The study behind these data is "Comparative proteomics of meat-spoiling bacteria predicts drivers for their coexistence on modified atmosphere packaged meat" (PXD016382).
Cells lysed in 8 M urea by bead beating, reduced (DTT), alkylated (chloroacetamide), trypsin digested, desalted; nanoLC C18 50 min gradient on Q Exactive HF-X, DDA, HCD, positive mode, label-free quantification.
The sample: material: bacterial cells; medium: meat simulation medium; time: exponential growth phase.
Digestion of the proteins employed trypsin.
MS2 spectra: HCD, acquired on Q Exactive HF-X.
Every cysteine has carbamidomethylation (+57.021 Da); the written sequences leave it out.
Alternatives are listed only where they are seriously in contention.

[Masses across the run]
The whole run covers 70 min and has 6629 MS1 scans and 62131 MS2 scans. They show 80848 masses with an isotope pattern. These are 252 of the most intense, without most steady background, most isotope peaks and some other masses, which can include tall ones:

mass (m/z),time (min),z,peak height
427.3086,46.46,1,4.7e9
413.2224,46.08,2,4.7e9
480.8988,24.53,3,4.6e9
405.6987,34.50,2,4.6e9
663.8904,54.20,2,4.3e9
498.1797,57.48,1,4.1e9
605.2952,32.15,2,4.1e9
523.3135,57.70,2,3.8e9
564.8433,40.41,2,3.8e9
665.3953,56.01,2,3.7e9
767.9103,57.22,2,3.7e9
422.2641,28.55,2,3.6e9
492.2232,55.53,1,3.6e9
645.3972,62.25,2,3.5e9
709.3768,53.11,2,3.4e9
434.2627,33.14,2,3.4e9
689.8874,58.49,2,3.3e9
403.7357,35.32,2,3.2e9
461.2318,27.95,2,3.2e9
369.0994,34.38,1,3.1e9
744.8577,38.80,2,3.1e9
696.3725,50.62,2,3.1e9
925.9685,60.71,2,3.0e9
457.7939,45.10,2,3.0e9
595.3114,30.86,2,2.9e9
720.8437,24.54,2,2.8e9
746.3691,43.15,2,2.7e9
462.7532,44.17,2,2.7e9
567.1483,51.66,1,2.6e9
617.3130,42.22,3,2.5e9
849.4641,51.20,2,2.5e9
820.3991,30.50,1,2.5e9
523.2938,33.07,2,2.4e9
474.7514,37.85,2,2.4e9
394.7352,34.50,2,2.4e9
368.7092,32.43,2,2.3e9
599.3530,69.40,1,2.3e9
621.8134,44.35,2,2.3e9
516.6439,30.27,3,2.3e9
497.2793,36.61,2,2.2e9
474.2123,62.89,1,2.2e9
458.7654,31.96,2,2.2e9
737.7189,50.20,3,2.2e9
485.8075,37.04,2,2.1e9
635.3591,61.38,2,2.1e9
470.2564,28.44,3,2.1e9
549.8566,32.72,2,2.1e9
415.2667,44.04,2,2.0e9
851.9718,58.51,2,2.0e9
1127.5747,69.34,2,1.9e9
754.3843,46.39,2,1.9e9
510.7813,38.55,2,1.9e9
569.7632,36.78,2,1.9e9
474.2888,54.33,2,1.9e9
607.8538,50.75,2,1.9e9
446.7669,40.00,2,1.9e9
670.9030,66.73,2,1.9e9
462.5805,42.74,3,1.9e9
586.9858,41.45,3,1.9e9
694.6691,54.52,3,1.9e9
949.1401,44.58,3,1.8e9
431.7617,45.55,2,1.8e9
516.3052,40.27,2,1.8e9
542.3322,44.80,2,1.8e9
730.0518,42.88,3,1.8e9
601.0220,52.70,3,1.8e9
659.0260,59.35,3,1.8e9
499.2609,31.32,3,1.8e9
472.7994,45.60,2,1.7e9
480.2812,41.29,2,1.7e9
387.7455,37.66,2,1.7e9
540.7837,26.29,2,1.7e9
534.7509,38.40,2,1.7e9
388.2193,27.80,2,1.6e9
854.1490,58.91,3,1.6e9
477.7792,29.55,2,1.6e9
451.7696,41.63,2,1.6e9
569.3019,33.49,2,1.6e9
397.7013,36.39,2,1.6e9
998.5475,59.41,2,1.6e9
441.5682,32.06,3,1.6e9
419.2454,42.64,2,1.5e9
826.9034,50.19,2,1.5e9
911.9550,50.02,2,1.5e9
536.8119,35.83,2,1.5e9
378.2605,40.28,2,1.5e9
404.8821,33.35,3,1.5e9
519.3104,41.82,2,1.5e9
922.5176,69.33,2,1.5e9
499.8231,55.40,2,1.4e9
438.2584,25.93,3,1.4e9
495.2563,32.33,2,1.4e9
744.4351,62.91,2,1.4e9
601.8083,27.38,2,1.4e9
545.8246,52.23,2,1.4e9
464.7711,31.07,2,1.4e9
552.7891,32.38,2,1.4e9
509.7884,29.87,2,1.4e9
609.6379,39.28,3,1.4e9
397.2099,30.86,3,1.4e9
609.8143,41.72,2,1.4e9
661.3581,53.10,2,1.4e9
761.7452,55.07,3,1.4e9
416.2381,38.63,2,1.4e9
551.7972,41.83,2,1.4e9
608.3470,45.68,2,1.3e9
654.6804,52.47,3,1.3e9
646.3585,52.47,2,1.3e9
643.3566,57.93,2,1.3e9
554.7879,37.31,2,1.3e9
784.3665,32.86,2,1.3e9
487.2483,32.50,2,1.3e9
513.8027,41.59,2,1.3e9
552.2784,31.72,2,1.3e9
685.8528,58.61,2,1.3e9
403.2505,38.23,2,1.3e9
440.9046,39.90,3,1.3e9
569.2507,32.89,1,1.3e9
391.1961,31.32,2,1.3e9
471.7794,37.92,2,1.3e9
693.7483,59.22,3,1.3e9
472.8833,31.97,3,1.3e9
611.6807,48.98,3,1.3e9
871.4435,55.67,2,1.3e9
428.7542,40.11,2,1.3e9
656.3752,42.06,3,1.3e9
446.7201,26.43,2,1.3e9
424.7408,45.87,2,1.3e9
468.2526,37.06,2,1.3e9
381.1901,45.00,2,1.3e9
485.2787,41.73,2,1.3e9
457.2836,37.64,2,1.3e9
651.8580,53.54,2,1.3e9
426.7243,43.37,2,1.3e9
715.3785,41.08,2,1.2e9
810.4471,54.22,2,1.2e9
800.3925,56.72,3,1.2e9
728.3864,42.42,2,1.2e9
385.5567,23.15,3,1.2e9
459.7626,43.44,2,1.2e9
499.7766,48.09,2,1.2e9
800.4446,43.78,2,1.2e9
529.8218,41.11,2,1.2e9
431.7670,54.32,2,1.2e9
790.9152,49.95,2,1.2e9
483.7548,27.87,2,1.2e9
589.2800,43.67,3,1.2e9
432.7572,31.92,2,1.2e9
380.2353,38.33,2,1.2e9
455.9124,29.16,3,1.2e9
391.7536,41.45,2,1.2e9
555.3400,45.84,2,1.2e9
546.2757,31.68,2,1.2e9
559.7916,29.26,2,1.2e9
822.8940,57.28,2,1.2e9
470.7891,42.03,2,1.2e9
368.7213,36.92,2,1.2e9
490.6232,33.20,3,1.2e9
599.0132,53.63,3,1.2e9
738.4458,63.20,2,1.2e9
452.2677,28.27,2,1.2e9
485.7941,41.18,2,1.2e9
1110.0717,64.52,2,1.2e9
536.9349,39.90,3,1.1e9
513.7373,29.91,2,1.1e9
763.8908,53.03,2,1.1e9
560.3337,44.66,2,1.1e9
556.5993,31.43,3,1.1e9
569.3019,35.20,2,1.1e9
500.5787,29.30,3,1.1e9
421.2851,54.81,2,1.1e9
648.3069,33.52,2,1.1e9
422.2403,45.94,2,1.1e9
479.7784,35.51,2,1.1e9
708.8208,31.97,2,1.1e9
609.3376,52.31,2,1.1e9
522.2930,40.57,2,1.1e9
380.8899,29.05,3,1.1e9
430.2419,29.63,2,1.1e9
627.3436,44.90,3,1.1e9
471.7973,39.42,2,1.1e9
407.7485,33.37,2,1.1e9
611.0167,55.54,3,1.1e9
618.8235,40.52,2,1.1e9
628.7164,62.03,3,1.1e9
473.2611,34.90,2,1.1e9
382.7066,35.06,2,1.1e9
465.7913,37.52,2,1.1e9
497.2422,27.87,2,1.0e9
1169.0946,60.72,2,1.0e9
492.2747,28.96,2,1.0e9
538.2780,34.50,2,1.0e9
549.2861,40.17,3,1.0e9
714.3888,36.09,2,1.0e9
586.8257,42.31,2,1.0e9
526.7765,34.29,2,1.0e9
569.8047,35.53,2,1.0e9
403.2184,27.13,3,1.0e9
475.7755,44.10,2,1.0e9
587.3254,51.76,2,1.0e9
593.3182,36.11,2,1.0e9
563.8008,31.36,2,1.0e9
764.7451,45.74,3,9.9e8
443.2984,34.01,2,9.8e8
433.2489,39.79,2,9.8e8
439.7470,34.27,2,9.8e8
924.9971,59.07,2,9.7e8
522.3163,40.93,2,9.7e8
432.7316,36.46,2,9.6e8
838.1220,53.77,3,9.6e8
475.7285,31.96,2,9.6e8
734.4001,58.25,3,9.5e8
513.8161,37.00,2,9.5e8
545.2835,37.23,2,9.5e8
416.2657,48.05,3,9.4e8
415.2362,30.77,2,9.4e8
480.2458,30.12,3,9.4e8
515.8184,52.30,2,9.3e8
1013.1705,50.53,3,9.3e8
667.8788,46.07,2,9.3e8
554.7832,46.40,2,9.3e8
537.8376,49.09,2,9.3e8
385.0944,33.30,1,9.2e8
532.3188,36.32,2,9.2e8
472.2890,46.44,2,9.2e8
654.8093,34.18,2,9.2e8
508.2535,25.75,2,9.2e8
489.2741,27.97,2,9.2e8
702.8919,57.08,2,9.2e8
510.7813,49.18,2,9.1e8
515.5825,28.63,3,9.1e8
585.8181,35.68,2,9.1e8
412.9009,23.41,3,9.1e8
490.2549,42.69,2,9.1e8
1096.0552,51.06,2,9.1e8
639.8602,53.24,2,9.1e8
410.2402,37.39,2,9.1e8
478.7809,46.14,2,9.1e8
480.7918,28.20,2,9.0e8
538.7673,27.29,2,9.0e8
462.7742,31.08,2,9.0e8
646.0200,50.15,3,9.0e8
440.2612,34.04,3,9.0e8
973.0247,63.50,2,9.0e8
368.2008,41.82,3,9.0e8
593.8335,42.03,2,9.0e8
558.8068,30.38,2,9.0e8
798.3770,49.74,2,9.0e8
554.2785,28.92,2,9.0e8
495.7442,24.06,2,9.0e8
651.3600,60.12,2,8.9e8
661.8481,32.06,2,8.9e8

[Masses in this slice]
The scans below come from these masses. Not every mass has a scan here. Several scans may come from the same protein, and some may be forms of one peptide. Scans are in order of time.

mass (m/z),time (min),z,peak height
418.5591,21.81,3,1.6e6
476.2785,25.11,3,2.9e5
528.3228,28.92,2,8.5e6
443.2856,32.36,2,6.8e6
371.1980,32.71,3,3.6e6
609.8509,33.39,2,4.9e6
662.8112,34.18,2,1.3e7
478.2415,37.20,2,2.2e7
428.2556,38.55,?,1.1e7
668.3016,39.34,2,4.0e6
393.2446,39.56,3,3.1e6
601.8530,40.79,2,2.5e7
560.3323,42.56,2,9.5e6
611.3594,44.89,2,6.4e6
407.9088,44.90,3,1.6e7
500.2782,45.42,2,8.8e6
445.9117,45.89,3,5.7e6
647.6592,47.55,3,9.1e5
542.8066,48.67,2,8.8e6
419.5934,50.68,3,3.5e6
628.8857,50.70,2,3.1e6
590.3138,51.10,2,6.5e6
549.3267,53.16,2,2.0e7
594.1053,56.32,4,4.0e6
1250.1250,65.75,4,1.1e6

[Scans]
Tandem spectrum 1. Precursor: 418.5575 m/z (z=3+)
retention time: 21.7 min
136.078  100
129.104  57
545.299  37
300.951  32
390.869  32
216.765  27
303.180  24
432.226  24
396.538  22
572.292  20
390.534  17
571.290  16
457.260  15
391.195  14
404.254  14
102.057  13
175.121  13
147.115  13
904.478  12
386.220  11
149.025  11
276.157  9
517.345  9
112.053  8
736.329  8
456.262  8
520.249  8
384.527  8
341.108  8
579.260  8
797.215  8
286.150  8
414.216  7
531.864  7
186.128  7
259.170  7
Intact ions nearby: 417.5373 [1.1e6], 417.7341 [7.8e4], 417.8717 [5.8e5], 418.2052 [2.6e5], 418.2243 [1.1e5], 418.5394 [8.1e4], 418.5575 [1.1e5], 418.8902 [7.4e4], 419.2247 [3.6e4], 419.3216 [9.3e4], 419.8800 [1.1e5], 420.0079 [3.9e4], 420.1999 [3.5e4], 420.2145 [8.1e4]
Explained peaks:
102.057 → imm(E)
129.104 → y1-H2O
136.078 → imm(Y)
147.115 → y1
259.170 → y4++
276.157 → y2
404.254 → y3
517.345 → y4
545.299 → y9++
736.329 → b6
904.478 → y7
Best hit: YGKEEEIKEK selected as M+1
Estimated probability: 99%
Not ruled out: -
From: Ribosomal RNA small subunit methyltransferase A (rsmA, A0AAW9JXE1)

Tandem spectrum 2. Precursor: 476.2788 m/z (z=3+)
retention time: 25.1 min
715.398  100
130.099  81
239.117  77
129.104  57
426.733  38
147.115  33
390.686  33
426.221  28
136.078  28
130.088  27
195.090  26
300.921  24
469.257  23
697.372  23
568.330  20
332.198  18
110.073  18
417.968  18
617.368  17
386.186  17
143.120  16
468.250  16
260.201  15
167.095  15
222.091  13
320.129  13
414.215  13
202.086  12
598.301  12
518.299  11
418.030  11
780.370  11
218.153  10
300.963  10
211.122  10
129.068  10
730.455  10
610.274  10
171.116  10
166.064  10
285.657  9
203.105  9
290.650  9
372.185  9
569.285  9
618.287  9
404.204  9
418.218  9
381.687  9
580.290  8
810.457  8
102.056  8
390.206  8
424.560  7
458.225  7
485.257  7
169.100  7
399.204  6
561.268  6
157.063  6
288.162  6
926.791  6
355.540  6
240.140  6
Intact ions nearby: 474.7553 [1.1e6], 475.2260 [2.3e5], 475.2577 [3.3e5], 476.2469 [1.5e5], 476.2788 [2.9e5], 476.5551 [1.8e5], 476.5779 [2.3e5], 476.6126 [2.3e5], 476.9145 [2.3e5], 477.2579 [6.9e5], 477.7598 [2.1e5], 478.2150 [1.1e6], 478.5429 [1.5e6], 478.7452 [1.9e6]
Explained peaks:
102.056 → imm(E)
129.104 → y1-H2O
130.088 → y1-NH3
147.115 → y1
290.650 → b5-H2O++
390.206 → y3
414.215 → b3
518.299 → y4
580.290 → b5-H2O
598.301 → b5
617.368 → y5
697.372 → b6
730.455 → y6
810.457 → b7
Best hit: REQPSVIVKNEK
Estimated probability: 99%
Not ruled out: -
From: Ribosomal RNA small subunit methyltransferase A (rsmA, A0AAW9JXE1)

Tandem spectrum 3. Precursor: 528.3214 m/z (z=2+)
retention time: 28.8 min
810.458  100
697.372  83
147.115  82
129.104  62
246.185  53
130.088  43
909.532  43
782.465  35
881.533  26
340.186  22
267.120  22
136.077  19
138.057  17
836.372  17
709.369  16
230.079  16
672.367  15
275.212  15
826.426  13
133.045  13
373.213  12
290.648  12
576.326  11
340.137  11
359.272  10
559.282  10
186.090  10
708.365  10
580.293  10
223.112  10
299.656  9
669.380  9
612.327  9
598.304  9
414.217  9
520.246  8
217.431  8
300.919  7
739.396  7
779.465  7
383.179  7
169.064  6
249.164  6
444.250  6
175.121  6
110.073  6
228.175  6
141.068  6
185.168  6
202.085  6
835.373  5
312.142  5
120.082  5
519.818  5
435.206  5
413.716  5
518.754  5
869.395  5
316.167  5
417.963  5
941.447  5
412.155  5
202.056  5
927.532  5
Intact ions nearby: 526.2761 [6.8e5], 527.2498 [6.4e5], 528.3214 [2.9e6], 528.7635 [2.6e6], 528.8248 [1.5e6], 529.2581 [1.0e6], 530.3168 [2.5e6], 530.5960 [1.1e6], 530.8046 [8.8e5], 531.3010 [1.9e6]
Relative to scan 2, the neutral mass is about 371.19 Da lighter. Shared peaks include that scan's b3, b5, b6, b7 and y1. Moved by the same mass: scan 2's y5 to 246.185 (y2 here), y6 to 359.272 (y3 here).
Explained peaks:
129.104 → y1-H2O
130.088 → y1-NH3
147.115 → y1
228.175 → y2-H2O
246.185 → y2
290.648 → b5-H2O++
299.656 → b5++
340.186 → b6-H2O++
359.272 → y3
414.217 → b3
580.293 → b5-H2O
598.304 → b5
669.380 → a6
697.372 → b6
782.465 → a7
810.458 → b7
881.533 → y8-H2O
909.532 → b8
Best hit: REQPSVIVK
Estimated probability: 99%
Not ruled out: -
From: Ribosomal RNA small subunit methyltransferase A (rsmA, A0AAW9JXE1)

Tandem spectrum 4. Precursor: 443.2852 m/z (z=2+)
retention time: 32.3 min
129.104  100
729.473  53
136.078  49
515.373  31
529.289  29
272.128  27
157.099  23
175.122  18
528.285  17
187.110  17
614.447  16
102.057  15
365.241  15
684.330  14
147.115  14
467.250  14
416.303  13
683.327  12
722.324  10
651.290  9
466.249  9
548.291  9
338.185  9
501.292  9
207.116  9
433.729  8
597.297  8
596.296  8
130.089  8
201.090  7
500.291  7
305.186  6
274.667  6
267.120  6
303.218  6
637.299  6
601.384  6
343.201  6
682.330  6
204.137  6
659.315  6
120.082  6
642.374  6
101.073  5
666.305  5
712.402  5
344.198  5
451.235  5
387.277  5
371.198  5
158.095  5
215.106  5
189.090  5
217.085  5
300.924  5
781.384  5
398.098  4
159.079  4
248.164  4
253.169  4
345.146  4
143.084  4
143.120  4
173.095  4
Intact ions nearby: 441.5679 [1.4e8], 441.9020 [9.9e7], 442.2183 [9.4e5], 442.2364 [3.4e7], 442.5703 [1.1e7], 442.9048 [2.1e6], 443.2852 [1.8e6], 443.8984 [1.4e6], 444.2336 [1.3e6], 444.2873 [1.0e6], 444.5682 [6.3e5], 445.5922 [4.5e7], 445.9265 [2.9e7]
Explained peaks:
129.104 → a2
130.089 → y1-NH3
147.115 → y1
157.099 → b2
272.128 → b3
303.218 → y2
343.201 → a4
365.241 → y6++
371.198 → b4
416.303 → y3
515.373 → y4
614.447 → y5
729.473 → y6
Best hit: GVDVVIRK
Estimated probability: 99%
Not ruled out: -
From: Ribosome biogenesis GTPase YqeH (yqeH, A0AAW9JXT8)

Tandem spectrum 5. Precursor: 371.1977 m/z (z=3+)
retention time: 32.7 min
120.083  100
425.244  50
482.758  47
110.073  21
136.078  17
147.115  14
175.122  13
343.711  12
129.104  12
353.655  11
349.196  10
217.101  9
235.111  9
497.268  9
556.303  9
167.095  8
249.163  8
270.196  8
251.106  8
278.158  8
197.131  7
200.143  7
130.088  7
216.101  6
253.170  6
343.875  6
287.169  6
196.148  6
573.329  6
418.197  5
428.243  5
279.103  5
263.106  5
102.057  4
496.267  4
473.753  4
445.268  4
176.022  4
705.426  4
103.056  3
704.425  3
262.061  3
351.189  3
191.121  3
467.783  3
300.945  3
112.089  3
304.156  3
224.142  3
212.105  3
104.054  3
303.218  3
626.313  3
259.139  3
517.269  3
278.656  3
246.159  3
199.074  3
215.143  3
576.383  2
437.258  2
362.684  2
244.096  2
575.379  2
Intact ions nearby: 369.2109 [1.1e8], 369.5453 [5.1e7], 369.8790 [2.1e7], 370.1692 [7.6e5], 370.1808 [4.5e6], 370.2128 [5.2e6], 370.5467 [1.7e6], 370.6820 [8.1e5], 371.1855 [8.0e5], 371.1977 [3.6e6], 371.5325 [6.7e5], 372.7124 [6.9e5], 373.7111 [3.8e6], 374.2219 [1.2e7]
Explained peaks:
112.089 → imm(R-NH3)
120.083 → imm(F)
136.078 → imm(Y)
175.122 → y1
235.111 → a2
251.106 → int DY-CO
263.106 → b2
278.656 → y5-NH3++
279.103 → int DY
287.169 → y5++
343.711 → y6++
425.244 → y7++
428.243 → y4-NH3
445.268 → y4
473.753 → y8-H2O++
482.758 → y8++
556.303 → y5-NH3
573.329 → y5
Best hit: FDYIQGGRR
Estimated probability: 99%
Not ruled out: -
From: Ribosome biogenesis GTPase YqeH (yqeH, A0AAW9JXT8)

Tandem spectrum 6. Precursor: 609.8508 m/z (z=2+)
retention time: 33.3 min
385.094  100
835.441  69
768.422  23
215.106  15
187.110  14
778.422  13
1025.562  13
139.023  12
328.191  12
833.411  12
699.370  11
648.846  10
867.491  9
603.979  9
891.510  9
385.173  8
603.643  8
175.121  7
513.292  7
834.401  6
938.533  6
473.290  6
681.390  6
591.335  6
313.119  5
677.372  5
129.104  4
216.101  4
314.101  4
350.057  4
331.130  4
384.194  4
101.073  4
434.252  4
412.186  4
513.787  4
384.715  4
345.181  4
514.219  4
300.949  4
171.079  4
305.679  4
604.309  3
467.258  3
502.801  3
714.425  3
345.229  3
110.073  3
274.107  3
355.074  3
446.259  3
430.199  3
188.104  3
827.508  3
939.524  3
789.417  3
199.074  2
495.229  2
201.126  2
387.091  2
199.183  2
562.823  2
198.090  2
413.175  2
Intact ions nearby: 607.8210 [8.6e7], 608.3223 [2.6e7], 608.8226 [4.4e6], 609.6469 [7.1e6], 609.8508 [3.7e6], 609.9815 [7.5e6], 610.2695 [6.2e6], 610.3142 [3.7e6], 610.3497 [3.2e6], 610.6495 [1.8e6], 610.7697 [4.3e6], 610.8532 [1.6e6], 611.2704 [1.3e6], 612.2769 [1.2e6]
Explained peaks:
129.104 → y1-H2O
187.110 → a2
215.106 → b2
328.191 → b3
446.259 → y8++
502.801 → y9++
677.372 → y6
714.425 → y7-CH4SO
778.422 → y7
827.508 → y8-CH4SO
891.510 → y8
Best hit: DVILTSAM[+15.9949]KPK
Estimated probability: 90%
Not ruled out: -
From: Ribosome biogenesis GTPase YqeH (yqeH, A0AAW9JXT8)

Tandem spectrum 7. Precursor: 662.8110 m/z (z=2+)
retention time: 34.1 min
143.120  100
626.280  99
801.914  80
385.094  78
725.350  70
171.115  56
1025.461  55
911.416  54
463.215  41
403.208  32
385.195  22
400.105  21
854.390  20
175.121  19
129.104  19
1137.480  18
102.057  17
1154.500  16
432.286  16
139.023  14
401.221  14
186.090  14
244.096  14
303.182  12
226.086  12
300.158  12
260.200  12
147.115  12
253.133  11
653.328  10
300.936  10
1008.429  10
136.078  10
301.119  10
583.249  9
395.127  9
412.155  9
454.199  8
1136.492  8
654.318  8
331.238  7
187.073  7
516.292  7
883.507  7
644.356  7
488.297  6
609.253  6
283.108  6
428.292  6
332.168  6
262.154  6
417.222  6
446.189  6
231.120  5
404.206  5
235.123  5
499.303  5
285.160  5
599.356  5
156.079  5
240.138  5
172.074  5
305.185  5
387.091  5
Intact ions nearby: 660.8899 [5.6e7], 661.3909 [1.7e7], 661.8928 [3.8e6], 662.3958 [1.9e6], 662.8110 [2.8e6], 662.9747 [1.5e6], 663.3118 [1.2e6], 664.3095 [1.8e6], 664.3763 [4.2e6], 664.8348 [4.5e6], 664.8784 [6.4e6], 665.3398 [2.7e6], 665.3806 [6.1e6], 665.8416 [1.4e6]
Explained peaks:
102.057 → imm(E)
136.078 → imm(Y)
143.120 → a2
171.115 → b2
172.074 → int NG
175.121 → y1
187.073 → int GE
226.086 → int EN-H2O
244.096 → int EN
283.108 → int ENG-H2O
300.158 → b3
301.119 → int ENG
303.182 → y2
446.189 → y3-NH3
454.199 → b5-NH3
463.215 → y3
583.249 → b6-NH3
609.253 → y4-NH3
626.280 → y4
725.350 → y5
854.390 → y6
911.416 → y7
1008.429 → y8-NH3
1025.461 → y8
1136.492 → y9-H2O
1137.480 → y9-NH3
1154.500 → y9
Best hit: GLENGEVYCQR
Estimated probability: 99%
Not ruled out: -
From: Ribosome biogenesis GTPase YqeH (yqeH, A0AAW9JXT8)

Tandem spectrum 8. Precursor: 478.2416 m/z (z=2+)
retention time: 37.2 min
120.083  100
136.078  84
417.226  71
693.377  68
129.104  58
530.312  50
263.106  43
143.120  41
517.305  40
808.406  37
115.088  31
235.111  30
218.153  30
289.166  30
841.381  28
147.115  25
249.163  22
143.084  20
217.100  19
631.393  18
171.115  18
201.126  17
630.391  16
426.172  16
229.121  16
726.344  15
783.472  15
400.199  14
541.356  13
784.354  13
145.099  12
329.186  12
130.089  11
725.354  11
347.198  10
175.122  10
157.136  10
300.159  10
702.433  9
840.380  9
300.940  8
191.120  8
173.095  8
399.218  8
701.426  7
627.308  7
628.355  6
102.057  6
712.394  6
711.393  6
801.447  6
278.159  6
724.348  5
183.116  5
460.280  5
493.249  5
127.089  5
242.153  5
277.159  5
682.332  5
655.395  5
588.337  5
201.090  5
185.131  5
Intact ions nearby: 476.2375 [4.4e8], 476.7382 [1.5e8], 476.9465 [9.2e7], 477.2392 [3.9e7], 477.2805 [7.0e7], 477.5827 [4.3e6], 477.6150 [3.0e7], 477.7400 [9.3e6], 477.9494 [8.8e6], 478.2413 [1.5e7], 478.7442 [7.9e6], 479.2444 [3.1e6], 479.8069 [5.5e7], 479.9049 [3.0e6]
Against scan 5, this peptide measures about 156.10 Da lighter. The peaks in common include that scan's b2 and y1. Shifted by that mass: that scan's y4 to 289.166 (y3 here), y5 to 417.226 (y4 here).
Explained peaks:
120.083 → imm(F)
136.078 → imm(Y)
175.122 → y1
235.111 → a2
242.153 → int IQ
249.163 → int YI-CO
263.106 → b2
277.159 → int YI
289.166 → y3
399.218 → y4-H2O
400.199 → y4-NH3
417.226 → y4
426.172 → b3
530.312 → y5
693.377 → y6
808.406 → y7
Best hit: FDYIQGGR
Estimated probability: 99%
Not ruled out: -
From: Ribosome biogenesis GTPase YqeH (yqeH, A0AAW9JXT8)

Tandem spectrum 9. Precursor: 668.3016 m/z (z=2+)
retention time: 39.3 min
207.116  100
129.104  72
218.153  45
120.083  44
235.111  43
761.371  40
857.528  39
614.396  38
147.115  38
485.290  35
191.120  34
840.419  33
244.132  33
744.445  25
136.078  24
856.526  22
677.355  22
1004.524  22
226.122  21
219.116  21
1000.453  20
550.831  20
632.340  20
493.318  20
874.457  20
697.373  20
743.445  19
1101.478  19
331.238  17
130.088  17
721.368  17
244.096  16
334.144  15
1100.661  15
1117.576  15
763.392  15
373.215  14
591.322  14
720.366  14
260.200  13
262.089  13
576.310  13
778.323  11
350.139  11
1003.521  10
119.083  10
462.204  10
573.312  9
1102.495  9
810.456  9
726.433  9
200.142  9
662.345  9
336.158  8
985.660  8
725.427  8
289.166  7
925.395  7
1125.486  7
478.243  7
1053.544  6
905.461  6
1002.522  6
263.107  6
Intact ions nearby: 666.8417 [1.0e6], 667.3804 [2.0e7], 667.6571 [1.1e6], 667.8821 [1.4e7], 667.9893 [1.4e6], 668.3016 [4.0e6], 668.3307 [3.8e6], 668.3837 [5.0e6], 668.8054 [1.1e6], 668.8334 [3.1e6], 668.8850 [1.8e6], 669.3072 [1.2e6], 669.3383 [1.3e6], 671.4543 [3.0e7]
Explained peaks:
120.083 → imm(F)
129.104 → y1-H2O
130.088 → y1-NH3
136.078 → imm(Y)
147.115 → y1
207.116 → a2
235.111 → b2
260.200 → y2
336.158 → b3
576.310 → y5
677.355 → y6
840.419 → y7
1000.453 → y8
Best hit: SFTCYTSNDLK
Estimated probability: 90%
Not ruled out: -
From: Ribosome biogenesis GTPase YqeH (yqeH, A0AAW9JXT8)
Another precursor seems to contribute: AYDKLEPSVIAK (2+, m/z 667.38): y2 218.153, y3 331.238, b3 350.139, b5 591.322, y6 614.396, b6 720.366, y8 856.526, b9 1003.521

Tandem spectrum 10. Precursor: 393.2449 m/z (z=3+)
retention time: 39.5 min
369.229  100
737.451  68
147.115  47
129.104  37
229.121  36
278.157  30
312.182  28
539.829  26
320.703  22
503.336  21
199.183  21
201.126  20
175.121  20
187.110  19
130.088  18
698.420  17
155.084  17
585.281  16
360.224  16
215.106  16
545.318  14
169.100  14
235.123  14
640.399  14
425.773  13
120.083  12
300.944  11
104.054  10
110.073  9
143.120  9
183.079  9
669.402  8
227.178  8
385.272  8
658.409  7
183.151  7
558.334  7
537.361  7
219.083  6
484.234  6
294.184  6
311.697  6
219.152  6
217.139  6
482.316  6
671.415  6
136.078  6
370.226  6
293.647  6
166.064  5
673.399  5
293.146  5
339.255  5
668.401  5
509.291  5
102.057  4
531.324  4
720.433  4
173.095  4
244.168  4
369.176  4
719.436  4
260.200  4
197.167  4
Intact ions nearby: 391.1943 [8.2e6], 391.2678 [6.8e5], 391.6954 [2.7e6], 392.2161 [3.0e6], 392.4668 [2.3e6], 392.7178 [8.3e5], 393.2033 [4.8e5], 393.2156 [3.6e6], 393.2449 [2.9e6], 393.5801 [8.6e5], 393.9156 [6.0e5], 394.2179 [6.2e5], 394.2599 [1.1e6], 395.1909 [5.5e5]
Explained peaks:
110.073 → imm(H)
175.121 → y1
187.110 → a2
199.183 → int LL-CO
201.126 → int SL
215.106 → b2
227.178 → int LL
229.121 → int DL
235.123 → int PH
311.697 → y5-H2O++
320.703 → y5++
360.224 → y6-H2O++
369.229 → y6++
425.773 → y7++
482.316 → y8++
503.336 → y4
539.829 → y9++
640.399 → y5
719.436 → y6-H2O
737.451 → y6
Best hit: VDLLPHSLKR
Estimated probability: 99%
Not ruled out: -
From: Ribosome biogenesis GTPase YqeH (yqeH, A0AAW9JXT8)

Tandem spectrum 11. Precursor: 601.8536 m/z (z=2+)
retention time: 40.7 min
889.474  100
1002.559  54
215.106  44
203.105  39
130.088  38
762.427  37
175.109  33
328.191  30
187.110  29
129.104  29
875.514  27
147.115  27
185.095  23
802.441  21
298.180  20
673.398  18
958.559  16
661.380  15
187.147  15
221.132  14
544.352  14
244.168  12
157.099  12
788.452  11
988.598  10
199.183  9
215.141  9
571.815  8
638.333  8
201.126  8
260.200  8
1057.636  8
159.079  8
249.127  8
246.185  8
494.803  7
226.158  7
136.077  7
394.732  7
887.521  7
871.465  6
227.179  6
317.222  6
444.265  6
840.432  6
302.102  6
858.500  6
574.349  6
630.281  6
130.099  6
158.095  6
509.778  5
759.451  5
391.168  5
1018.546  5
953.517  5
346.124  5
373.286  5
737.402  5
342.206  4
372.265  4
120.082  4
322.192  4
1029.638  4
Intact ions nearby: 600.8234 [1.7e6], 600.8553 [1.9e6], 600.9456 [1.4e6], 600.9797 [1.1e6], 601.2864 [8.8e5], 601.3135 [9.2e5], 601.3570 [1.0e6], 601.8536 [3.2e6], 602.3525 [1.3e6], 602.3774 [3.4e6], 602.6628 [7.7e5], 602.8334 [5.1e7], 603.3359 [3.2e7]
Compared with scan 6, this peptide measures about 15.99 Da lighter. Recurring here: that scan's b2 and b3. Moved by the same mass, divided by the ion's charge: scan 6's y6 to 661.380, y7 to 762.427, y8 to 875.514, y9++ to 494.803.
Explained peaks:
129.104 → y1-H2O
130.088 → y1-NH3
147.115 → y1
187.110 → a2
215.106 → b2
226.158 → y2-H2O
244.168 → y2
328.191 → b3
372.265 → y3
391.168 → int TSAM
494.803 → y9++
574.349 → y5
661.380 → y6
762.427 → y7
875.514 → y8
988.598 → y9
Best hit: DVILTSAMKPK
Estimated probability: 99%
Not ruled out: -
From: Ribosome biogenesis GTPase YqeH (yqeH, A0AAW9JXT8)

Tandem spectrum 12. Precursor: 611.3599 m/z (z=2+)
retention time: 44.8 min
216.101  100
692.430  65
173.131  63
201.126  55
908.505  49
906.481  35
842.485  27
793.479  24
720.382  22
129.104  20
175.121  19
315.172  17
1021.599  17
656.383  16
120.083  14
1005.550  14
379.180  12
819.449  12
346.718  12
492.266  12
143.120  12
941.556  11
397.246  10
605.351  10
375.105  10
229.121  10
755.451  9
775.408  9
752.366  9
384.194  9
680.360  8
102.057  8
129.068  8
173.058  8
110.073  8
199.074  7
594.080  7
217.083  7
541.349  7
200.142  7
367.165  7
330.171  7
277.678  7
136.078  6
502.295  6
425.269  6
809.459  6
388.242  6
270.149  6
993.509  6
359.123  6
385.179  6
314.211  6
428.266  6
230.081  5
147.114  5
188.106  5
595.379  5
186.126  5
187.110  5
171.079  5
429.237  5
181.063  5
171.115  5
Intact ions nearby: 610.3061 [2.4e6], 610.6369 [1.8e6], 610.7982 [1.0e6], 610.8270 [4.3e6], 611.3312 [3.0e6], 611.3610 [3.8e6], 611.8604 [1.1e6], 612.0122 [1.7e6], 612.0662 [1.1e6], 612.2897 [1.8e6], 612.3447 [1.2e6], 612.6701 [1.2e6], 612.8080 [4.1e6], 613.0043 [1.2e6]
Explained peaks:
110.073 → imm(H)
173.131 → a2
175.121 → y1
201.126 → b2
314.211 → b3
330.171 → int IDT
346.718 → y6++
388.242 → y7-H2O++
397.246 → y7++
425.269 → y3
429.237 → b4
502.295 → y9-H2O++
595.379 → y5
692.430 → y6
793.479 → y7
908.505 → y8
1021.599 → y9
Best hit: SLIDTPGIIHR
Estimated probability: 99%
Not ruled out: -
From: Ribosome biogenesis GTPase YqeH (yqeH, A0AAW9JXT8)

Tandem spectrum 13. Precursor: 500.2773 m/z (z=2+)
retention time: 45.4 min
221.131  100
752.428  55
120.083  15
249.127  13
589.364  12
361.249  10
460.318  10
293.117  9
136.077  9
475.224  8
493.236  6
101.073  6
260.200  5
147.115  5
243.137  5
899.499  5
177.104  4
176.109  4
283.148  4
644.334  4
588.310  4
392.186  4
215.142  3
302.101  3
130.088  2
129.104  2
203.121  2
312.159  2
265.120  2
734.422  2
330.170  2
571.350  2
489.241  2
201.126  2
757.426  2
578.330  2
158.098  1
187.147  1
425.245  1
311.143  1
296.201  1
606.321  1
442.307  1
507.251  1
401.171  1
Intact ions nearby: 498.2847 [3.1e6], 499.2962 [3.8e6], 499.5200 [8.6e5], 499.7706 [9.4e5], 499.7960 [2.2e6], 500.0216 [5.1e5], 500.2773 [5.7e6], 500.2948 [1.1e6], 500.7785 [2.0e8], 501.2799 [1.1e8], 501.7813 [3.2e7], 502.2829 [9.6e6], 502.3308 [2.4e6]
Explained peaks:
129.104 → y1-H2O
130.088 → y1-NH3
147.115 → y1
215.142 → a2
243.137 → b2
644.334 → y6
Best hit: IEIPLDDGK
Estimated probability: 90%
Not ruled out: -
From: Ribosome biogenesis GTPase YqeH (yqeH, A0AAW9JXT8)

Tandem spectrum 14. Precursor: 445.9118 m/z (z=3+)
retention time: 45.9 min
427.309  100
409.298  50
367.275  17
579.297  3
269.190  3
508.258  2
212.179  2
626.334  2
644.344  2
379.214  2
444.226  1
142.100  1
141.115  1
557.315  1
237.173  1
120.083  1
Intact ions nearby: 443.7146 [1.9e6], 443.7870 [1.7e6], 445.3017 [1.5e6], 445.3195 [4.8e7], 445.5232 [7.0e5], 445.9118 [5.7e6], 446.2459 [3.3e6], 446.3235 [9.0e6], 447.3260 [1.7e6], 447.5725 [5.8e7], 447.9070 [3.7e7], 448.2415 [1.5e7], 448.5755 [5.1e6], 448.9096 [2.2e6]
Explained peaks:
120.083 → imm(F)
379.214 → y3
444.226 → b4
508.258 → y4
557.315 → b5
579.297 → y5
626.334 → b6-H2O
644.344 → b6
Best hit: RGETLSLAEFGR
Estimated probability: 90%
Not ruled out: -
From: Ribosomal RNA small subunit methyltransferase A (rsmA, A0AAW9JXE1)

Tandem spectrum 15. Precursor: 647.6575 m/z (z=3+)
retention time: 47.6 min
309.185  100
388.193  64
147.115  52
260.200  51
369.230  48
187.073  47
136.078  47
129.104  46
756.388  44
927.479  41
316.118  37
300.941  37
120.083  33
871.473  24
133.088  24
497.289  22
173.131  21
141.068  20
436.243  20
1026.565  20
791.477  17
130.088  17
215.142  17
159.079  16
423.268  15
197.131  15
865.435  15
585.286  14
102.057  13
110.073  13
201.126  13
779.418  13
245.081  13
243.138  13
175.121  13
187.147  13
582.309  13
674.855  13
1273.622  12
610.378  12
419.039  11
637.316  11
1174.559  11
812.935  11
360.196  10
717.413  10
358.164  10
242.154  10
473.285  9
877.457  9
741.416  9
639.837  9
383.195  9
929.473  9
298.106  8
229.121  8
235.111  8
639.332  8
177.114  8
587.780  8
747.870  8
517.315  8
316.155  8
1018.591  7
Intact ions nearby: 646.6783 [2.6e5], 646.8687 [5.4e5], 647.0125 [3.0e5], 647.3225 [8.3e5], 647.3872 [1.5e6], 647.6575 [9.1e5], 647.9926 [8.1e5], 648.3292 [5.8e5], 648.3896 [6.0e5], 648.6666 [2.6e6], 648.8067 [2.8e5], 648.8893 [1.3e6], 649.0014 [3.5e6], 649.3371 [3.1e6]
Explained peaks:
102.057 → imm(E)
110.073 → imm(H)
136.078 → imm(Y)
159.079 → a2
175.121 → y1
187.073 → b2
298.106 → b3-H2O
316.118 → b3
358.164 → int DEL
369.230 → y3
497.289 → y4
582.309 → y10++
610.378 → y5
639.332 → y11++
639.837 → y11++ isotope
674.855 → y12++
741.416 → y6
747.870 → y13-NH3++
756.388 → y13++
812.935 → y14++
877.457 → y15++
927.479 → y8
1026.565 → y9
Best hit: ADELYANHVGEMLQPPR selected as M+1
Estimated probability: 99%
Not ruled out: -
From: Ribosome biogenesis GTPase YqeH (yqeH, A0AAW9JXT8)

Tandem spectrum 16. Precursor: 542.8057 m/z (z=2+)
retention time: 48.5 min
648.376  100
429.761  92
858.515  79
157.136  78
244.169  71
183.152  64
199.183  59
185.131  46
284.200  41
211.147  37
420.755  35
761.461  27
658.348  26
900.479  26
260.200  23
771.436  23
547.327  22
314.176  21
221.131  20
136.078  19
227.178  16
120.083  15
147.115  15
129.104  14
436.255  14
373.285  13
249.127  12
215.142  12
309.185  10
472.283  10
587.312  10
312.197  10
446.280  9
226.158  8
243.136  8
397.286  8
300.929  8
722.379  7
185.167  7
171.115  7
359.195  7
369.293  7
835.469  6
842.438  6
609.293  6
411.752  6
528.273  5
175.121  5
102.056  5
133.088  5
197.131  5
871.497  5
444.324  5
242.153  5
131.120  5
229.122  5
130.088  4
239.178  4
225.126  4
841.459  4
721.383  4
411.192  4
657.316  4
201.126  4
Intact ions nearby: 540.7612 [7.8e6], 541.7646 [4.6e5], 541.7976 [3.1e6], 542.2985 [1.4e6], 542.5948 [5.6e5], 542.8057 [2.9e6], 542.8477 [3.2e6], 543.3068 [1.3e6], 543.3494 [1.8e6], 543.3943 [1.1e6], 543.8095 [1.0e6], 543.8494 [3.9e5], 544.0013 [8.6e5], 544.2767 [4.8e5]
Explained peaks:
102.056 → imm(E)
129.104 → y1-H2O
130.088 → y1-NH3
147.115 → y1
157.136 → a2
185.131 → b2
226.158 → y2-H2O
244.169 → y2
314.176 → b3
359.195 → y3
472.283 → y4
587.312 → y5
658.348 → y6
771.436 → y7
900.479 → y8
Best hit: ALELADIDPK
Estimated probability: 99%
Not ruled out: -
From: Ribosomal RNA small subunit methyltransferase A (rsmA, A0AAW9JXE1)

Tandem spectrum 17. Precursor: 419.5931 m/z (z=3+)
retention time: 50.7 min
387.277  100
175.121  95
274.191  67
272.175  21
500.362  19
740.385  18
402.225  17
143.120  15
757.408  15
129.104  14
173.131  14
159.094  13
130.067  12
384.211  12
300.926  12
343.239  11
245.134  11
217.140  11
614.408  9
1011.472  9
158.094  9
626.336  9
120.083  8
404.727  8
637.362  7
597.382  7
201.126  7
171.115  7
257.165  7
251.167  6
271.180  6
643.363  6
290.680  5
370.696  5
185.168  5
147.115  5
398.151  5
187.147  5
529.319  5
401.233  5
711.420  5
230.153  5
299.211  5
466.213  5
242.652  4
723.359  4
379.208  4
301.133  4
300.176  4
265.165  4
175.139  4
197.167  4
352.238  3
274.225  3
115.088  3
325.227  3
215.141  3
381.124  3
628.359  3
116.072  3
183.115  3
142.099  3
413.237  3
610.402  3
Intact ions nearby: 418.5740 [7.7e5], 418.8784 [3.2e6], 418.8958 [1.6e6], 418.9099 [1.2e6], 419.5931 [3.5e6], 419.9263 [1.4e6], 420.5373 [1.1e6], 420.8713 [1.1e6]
Explained peaks:
158.094 → y1-NH3
159.094 → imm(W)
175.121 → y1
187.147 → int TL-CO
215.141 → int TL
230.153 → b2
257.165 → y2-NH3
265.165 → b4++
274.191 → y2
300.176 → int LW
301.133 → int WN
325.227 → b3-H2O
343.239 → b3
370.696 → b6-NH3++
379.208 → b6++
387.277 → y3
500.362 → y4
529.319 → b4
597.382 → y5-NH3
614.408 → y5
626.336 → b5-NH3
643.363 → b5
711.420 → y6-NH3
740.385 → b6-NH3
757.408 → b6
Best hit: KTLWNNLLVR
Estimated probability: 99%
Not ruled out: -
From: Ribosomal RNA small subunit methyltransferase A (rsmA, A0AAW9JXE1)

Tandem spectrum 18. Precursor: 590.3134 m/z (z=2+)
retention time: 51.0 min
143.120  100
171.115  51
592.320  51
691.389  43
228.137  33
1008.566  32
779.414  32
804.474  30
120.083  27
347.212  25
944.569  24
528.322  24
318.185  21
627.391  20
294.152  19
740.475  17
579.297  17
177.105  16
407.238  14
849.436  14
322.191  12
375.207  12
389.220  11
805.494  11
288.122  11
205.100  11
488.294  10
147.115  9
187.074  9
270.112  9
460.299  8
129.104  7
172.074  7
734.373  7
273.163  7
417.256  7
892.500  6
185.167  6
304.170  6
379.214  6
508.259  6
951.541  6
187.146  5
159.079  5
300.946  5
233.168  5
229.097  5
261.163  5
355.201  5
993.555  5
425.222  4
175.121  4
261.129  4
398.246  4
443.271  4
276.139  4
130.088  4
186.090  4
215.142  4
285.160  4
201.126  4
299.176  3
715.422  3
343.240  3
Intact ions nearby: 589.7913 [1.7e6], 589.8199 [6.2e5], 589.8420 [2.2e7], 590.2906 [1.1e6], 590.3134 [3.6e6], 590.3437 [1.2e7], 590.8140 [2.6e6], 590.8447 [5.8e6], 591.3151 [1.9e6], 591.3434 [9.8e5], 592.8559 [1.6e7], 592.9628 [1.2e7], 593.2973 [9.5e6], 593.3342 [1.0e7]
Against scan 14, the neutral mass is about 156.10 Da lighter. The peaks in common include scan 14's y3, y4 and y5. Shifted by that mass: scan 14's b4 to 288.122 (b3 here).
Explained peaks:
120.083 → imm(F)
159.079 → a2
175.121 → y1
187.074 → b2
270.112 → b3-H2O
288.122 → b3
379.214 → y3
508.259 → y4
579.297 → y5
779.414 → y7
892.500 → y8
993.555 → y9
Best hit: GETLSLAEFGR
Estimated probability: 99%
Not ruled out: -
From: Ribosomal RNA small subunit methyltransferase A (rsmA, A0AAW9JXE1)
Another precursor seems to contribute: AVGFLVGQIM[+15.9949]K (2+, m/z 589.84): y1 147.115, b2 171.115, b3 228.137, y2 294.152, b4 375.207, y3 407.238, b5 488.294, y5 592.320, y6 691.389, y7 804.474, y8 951.541, y9 1008.566

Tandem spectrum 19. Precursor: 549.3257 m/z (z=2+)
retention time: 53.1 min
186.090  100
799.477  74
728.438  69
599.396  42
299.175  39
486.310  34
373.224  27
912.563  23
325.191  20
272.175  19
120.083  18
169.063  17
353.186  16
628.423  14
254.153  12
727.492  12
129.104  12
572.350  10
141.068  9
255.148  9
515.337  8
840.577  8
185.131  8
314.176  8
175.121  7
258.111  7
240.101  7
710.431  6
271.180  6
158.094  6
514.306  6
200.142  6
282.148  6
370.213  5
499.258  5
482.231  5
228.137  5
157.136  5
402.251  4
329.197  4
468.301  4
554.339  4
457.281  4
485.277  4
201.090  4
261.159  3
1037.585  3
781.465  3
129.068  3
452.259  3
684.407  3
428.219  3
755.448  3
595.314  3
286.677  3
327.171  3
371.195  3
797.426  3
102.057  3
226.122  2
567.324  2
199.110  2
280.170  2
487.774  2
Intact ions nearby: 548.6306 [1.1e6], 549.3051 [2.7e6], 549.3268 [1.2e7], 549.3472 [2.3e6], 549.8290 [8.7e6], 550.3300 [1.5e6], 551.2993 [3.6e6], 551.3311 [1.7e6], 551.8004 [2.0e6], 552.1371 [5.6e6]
Explained peaks:
102.057 → imm(E)
157.136 → int LA-CO
158.094 → a2
169.063 → b2-NH3
175.121 → y1
185.131 → int LA
186.090 → b2
199.110 → int TP
200.142 → int NL-CO
201.090 → int AE
228.137 → int NL
255.148 → y2-NH3
271.180 → a3
272.175 → y2
282.148 → b3-NH3
299.175 → b3
314.176 → int LAE
353.186 → b4-NH3
370.213 → b4
373.224 → y3
428.219 → int NLAE
468.301 → y4-H2O
482.231 → b5-NH3
486.310 → y4
499.258 → b5
595.314 → b6-NH3
599.396 → y5
710.431 → y6-H2O
728.438 → y6
781.465 → y7-H2O
799.477 → y7
912.563 → y8
Best hit: ANLAEILTPR
Estimated probability: 99%
Not ruled out: -
From: Ribosomal RNA small subunit methyltransferase A (rsmA, A0AAW9JXE1)

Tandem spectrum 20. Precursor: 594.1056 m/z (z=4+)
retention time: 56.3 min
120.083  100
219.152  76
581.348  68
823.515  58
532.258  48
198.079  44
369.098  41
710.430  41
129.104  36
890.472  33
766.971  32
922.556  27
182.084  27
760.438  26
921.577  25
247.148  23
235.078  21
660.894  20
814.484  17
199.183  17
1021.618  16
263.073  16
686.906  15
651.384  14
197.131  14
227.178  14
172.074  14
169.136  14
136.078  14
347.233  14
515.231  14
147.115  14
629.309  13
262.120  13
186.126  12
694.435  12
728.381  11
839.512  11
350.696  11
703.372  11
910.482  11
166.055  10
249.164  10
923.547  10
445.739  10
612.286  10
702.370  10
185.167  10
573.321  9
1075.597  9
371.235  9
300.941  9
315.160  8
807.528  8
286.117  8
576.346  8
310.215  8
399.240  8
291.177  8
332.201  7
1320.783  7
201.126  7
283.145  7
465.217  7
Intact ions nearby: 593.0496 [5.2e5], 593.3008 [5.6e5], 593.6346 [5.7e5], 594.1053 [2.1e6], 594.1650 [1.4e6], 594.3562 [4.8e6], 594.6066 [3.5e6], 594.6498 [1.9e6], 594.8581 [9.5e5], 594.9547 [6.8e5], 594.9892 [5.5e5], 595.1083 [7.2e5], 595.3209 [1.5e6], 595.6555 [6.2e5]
Explained peaks:
120.083 → imm(F)
129.104 → y1-H2O
147.115 → y1
169.136 → int PV-CO
172.074 → int GN
197.131 → int PV
199.183 → int LL-CO
201.126 → int SL
219.152 → a2
227.178 → int LL
247.148 → b2
286.117 → int GNN
291.177 → y5++
310.215 → int PVL
347.233 → y3
399.240 → int VGNK
515.231 → b5-NH3
532.258 → b5
581.348 → y5
612.286 → b6-NH3
629.309 → b6
660.894 → y12++
694.435 → y6
710.430 → y13++
728.381 → b7
766.971 → y14++
807.528 → y7
823.515 → y15++
921.577 → y17++
922.556 → y8
1021.618 → y9
1320.783 → y12
Best hit: FVGNNPVLLVGNKVDLLPHSLK
Estimated probability: 99%
Not ruled out: -
From: Ribosome biogenesis GTPase YqeH (yqeH, A0AAW9JXT8)

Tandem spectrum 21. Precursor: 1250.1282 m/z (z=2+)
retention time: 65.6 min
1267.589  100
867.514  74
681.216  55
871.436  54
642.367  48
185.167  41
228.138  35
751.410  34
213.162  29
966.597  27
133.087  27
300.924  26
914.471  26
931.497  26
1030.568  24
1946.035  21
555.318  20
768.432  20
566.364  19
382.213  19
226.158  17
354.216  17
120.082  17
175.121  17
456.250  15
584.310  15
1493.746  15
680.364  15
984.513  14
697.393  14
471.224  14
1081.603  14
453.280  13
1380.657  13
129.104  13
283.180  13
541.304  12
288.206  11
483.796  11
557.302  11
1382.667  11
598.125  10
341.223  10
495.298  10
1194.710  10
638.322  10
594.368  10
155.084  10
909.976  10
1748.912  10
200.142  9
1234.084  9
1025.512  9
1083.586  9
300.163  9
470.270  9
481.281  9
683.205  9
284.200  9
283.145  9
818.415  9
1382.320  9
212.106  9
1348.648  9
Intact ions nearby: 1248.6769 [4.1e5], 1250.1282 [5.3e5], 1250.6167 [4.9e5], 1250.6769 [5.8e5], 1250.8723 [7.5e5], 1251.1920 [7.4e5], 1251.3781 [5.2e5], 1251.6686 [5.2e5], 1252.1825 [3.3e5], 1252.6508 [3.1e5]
Explained peaks: no ion series assigned
Best hit: unassigned

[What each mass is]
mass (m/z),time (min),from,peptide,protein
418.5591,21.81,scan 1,YGKEEEIKEK selected as M+1,rsmA
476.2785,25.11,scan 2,REQPSVIVKNEK,rsmA
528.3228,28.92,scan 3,REQPSVIVK,rsmA
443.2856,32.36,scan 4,GVDVVIRK,yqeH
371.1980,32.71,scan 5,FDYIQGGRR,yqeH
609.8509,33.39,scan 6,DVILTSAM[+15.9949]KPK,yqeH
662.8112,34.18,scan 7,GLENGEVYCQR,yqeH
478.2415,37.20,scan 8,FDYIQGGR,yqeH
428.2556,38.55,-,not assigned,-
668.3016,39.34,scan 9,SFTCYTSNDLK,yqeH
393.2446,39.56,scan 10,VDLLPHSLKR,yqeH
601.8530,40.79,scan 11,DVILTSAMKPK,yqeH
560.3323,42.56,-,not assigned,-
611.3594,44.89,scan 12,SLIDTPGIIHR,yqeH
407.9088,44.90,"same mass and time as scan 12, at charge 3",SLIDTPGIIHR,yqeH
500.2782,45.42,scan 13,IEIPLDDGK,yqeH
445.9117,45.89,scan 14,RGETLSLAEFGR,rsmA
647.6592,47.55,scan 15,ADELYANHVGEMLQPPR selected as M+1,yqeH
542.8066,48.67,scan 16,ALELADIDPK,rsmA
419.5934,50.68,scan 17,KTLWNNLLVR,rsmA
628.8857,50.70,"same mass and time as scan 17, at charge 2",KTLWNNLLVR,rsmA
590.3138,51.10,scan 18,GETLSLAEFGR,rsmA
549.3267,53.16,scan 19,ANLAEILTPR,rsmA
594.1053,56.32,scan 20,FVGNNPVLLVGNKVDLLPHSLK,yqeH
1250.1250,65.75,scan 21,not assigned,-

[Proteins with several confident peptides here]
- Scans 1, 2, 3, 14, 16, 17, 18 and 19: 8 peptides of Ribosomal RNA small subunit methyltransferase A (rsmA, A0AAW9JXE1). These scans cover residues 108-117, 213-224, 239-258, 262-271 and 273-284 of its 297 residues.
- Scans 4, 5, 6, 7, 8, 9, 10, 11, 12, 13, 15 and 20: 11 peptides of Ribosome biogenesis GTPase YqeH (yqeH, A0AAW9JXT8). These scans cover residues 40-50, 104-126, 146-156, 215-234, 276-295, 304-320 and 367-374 of its 377 residues.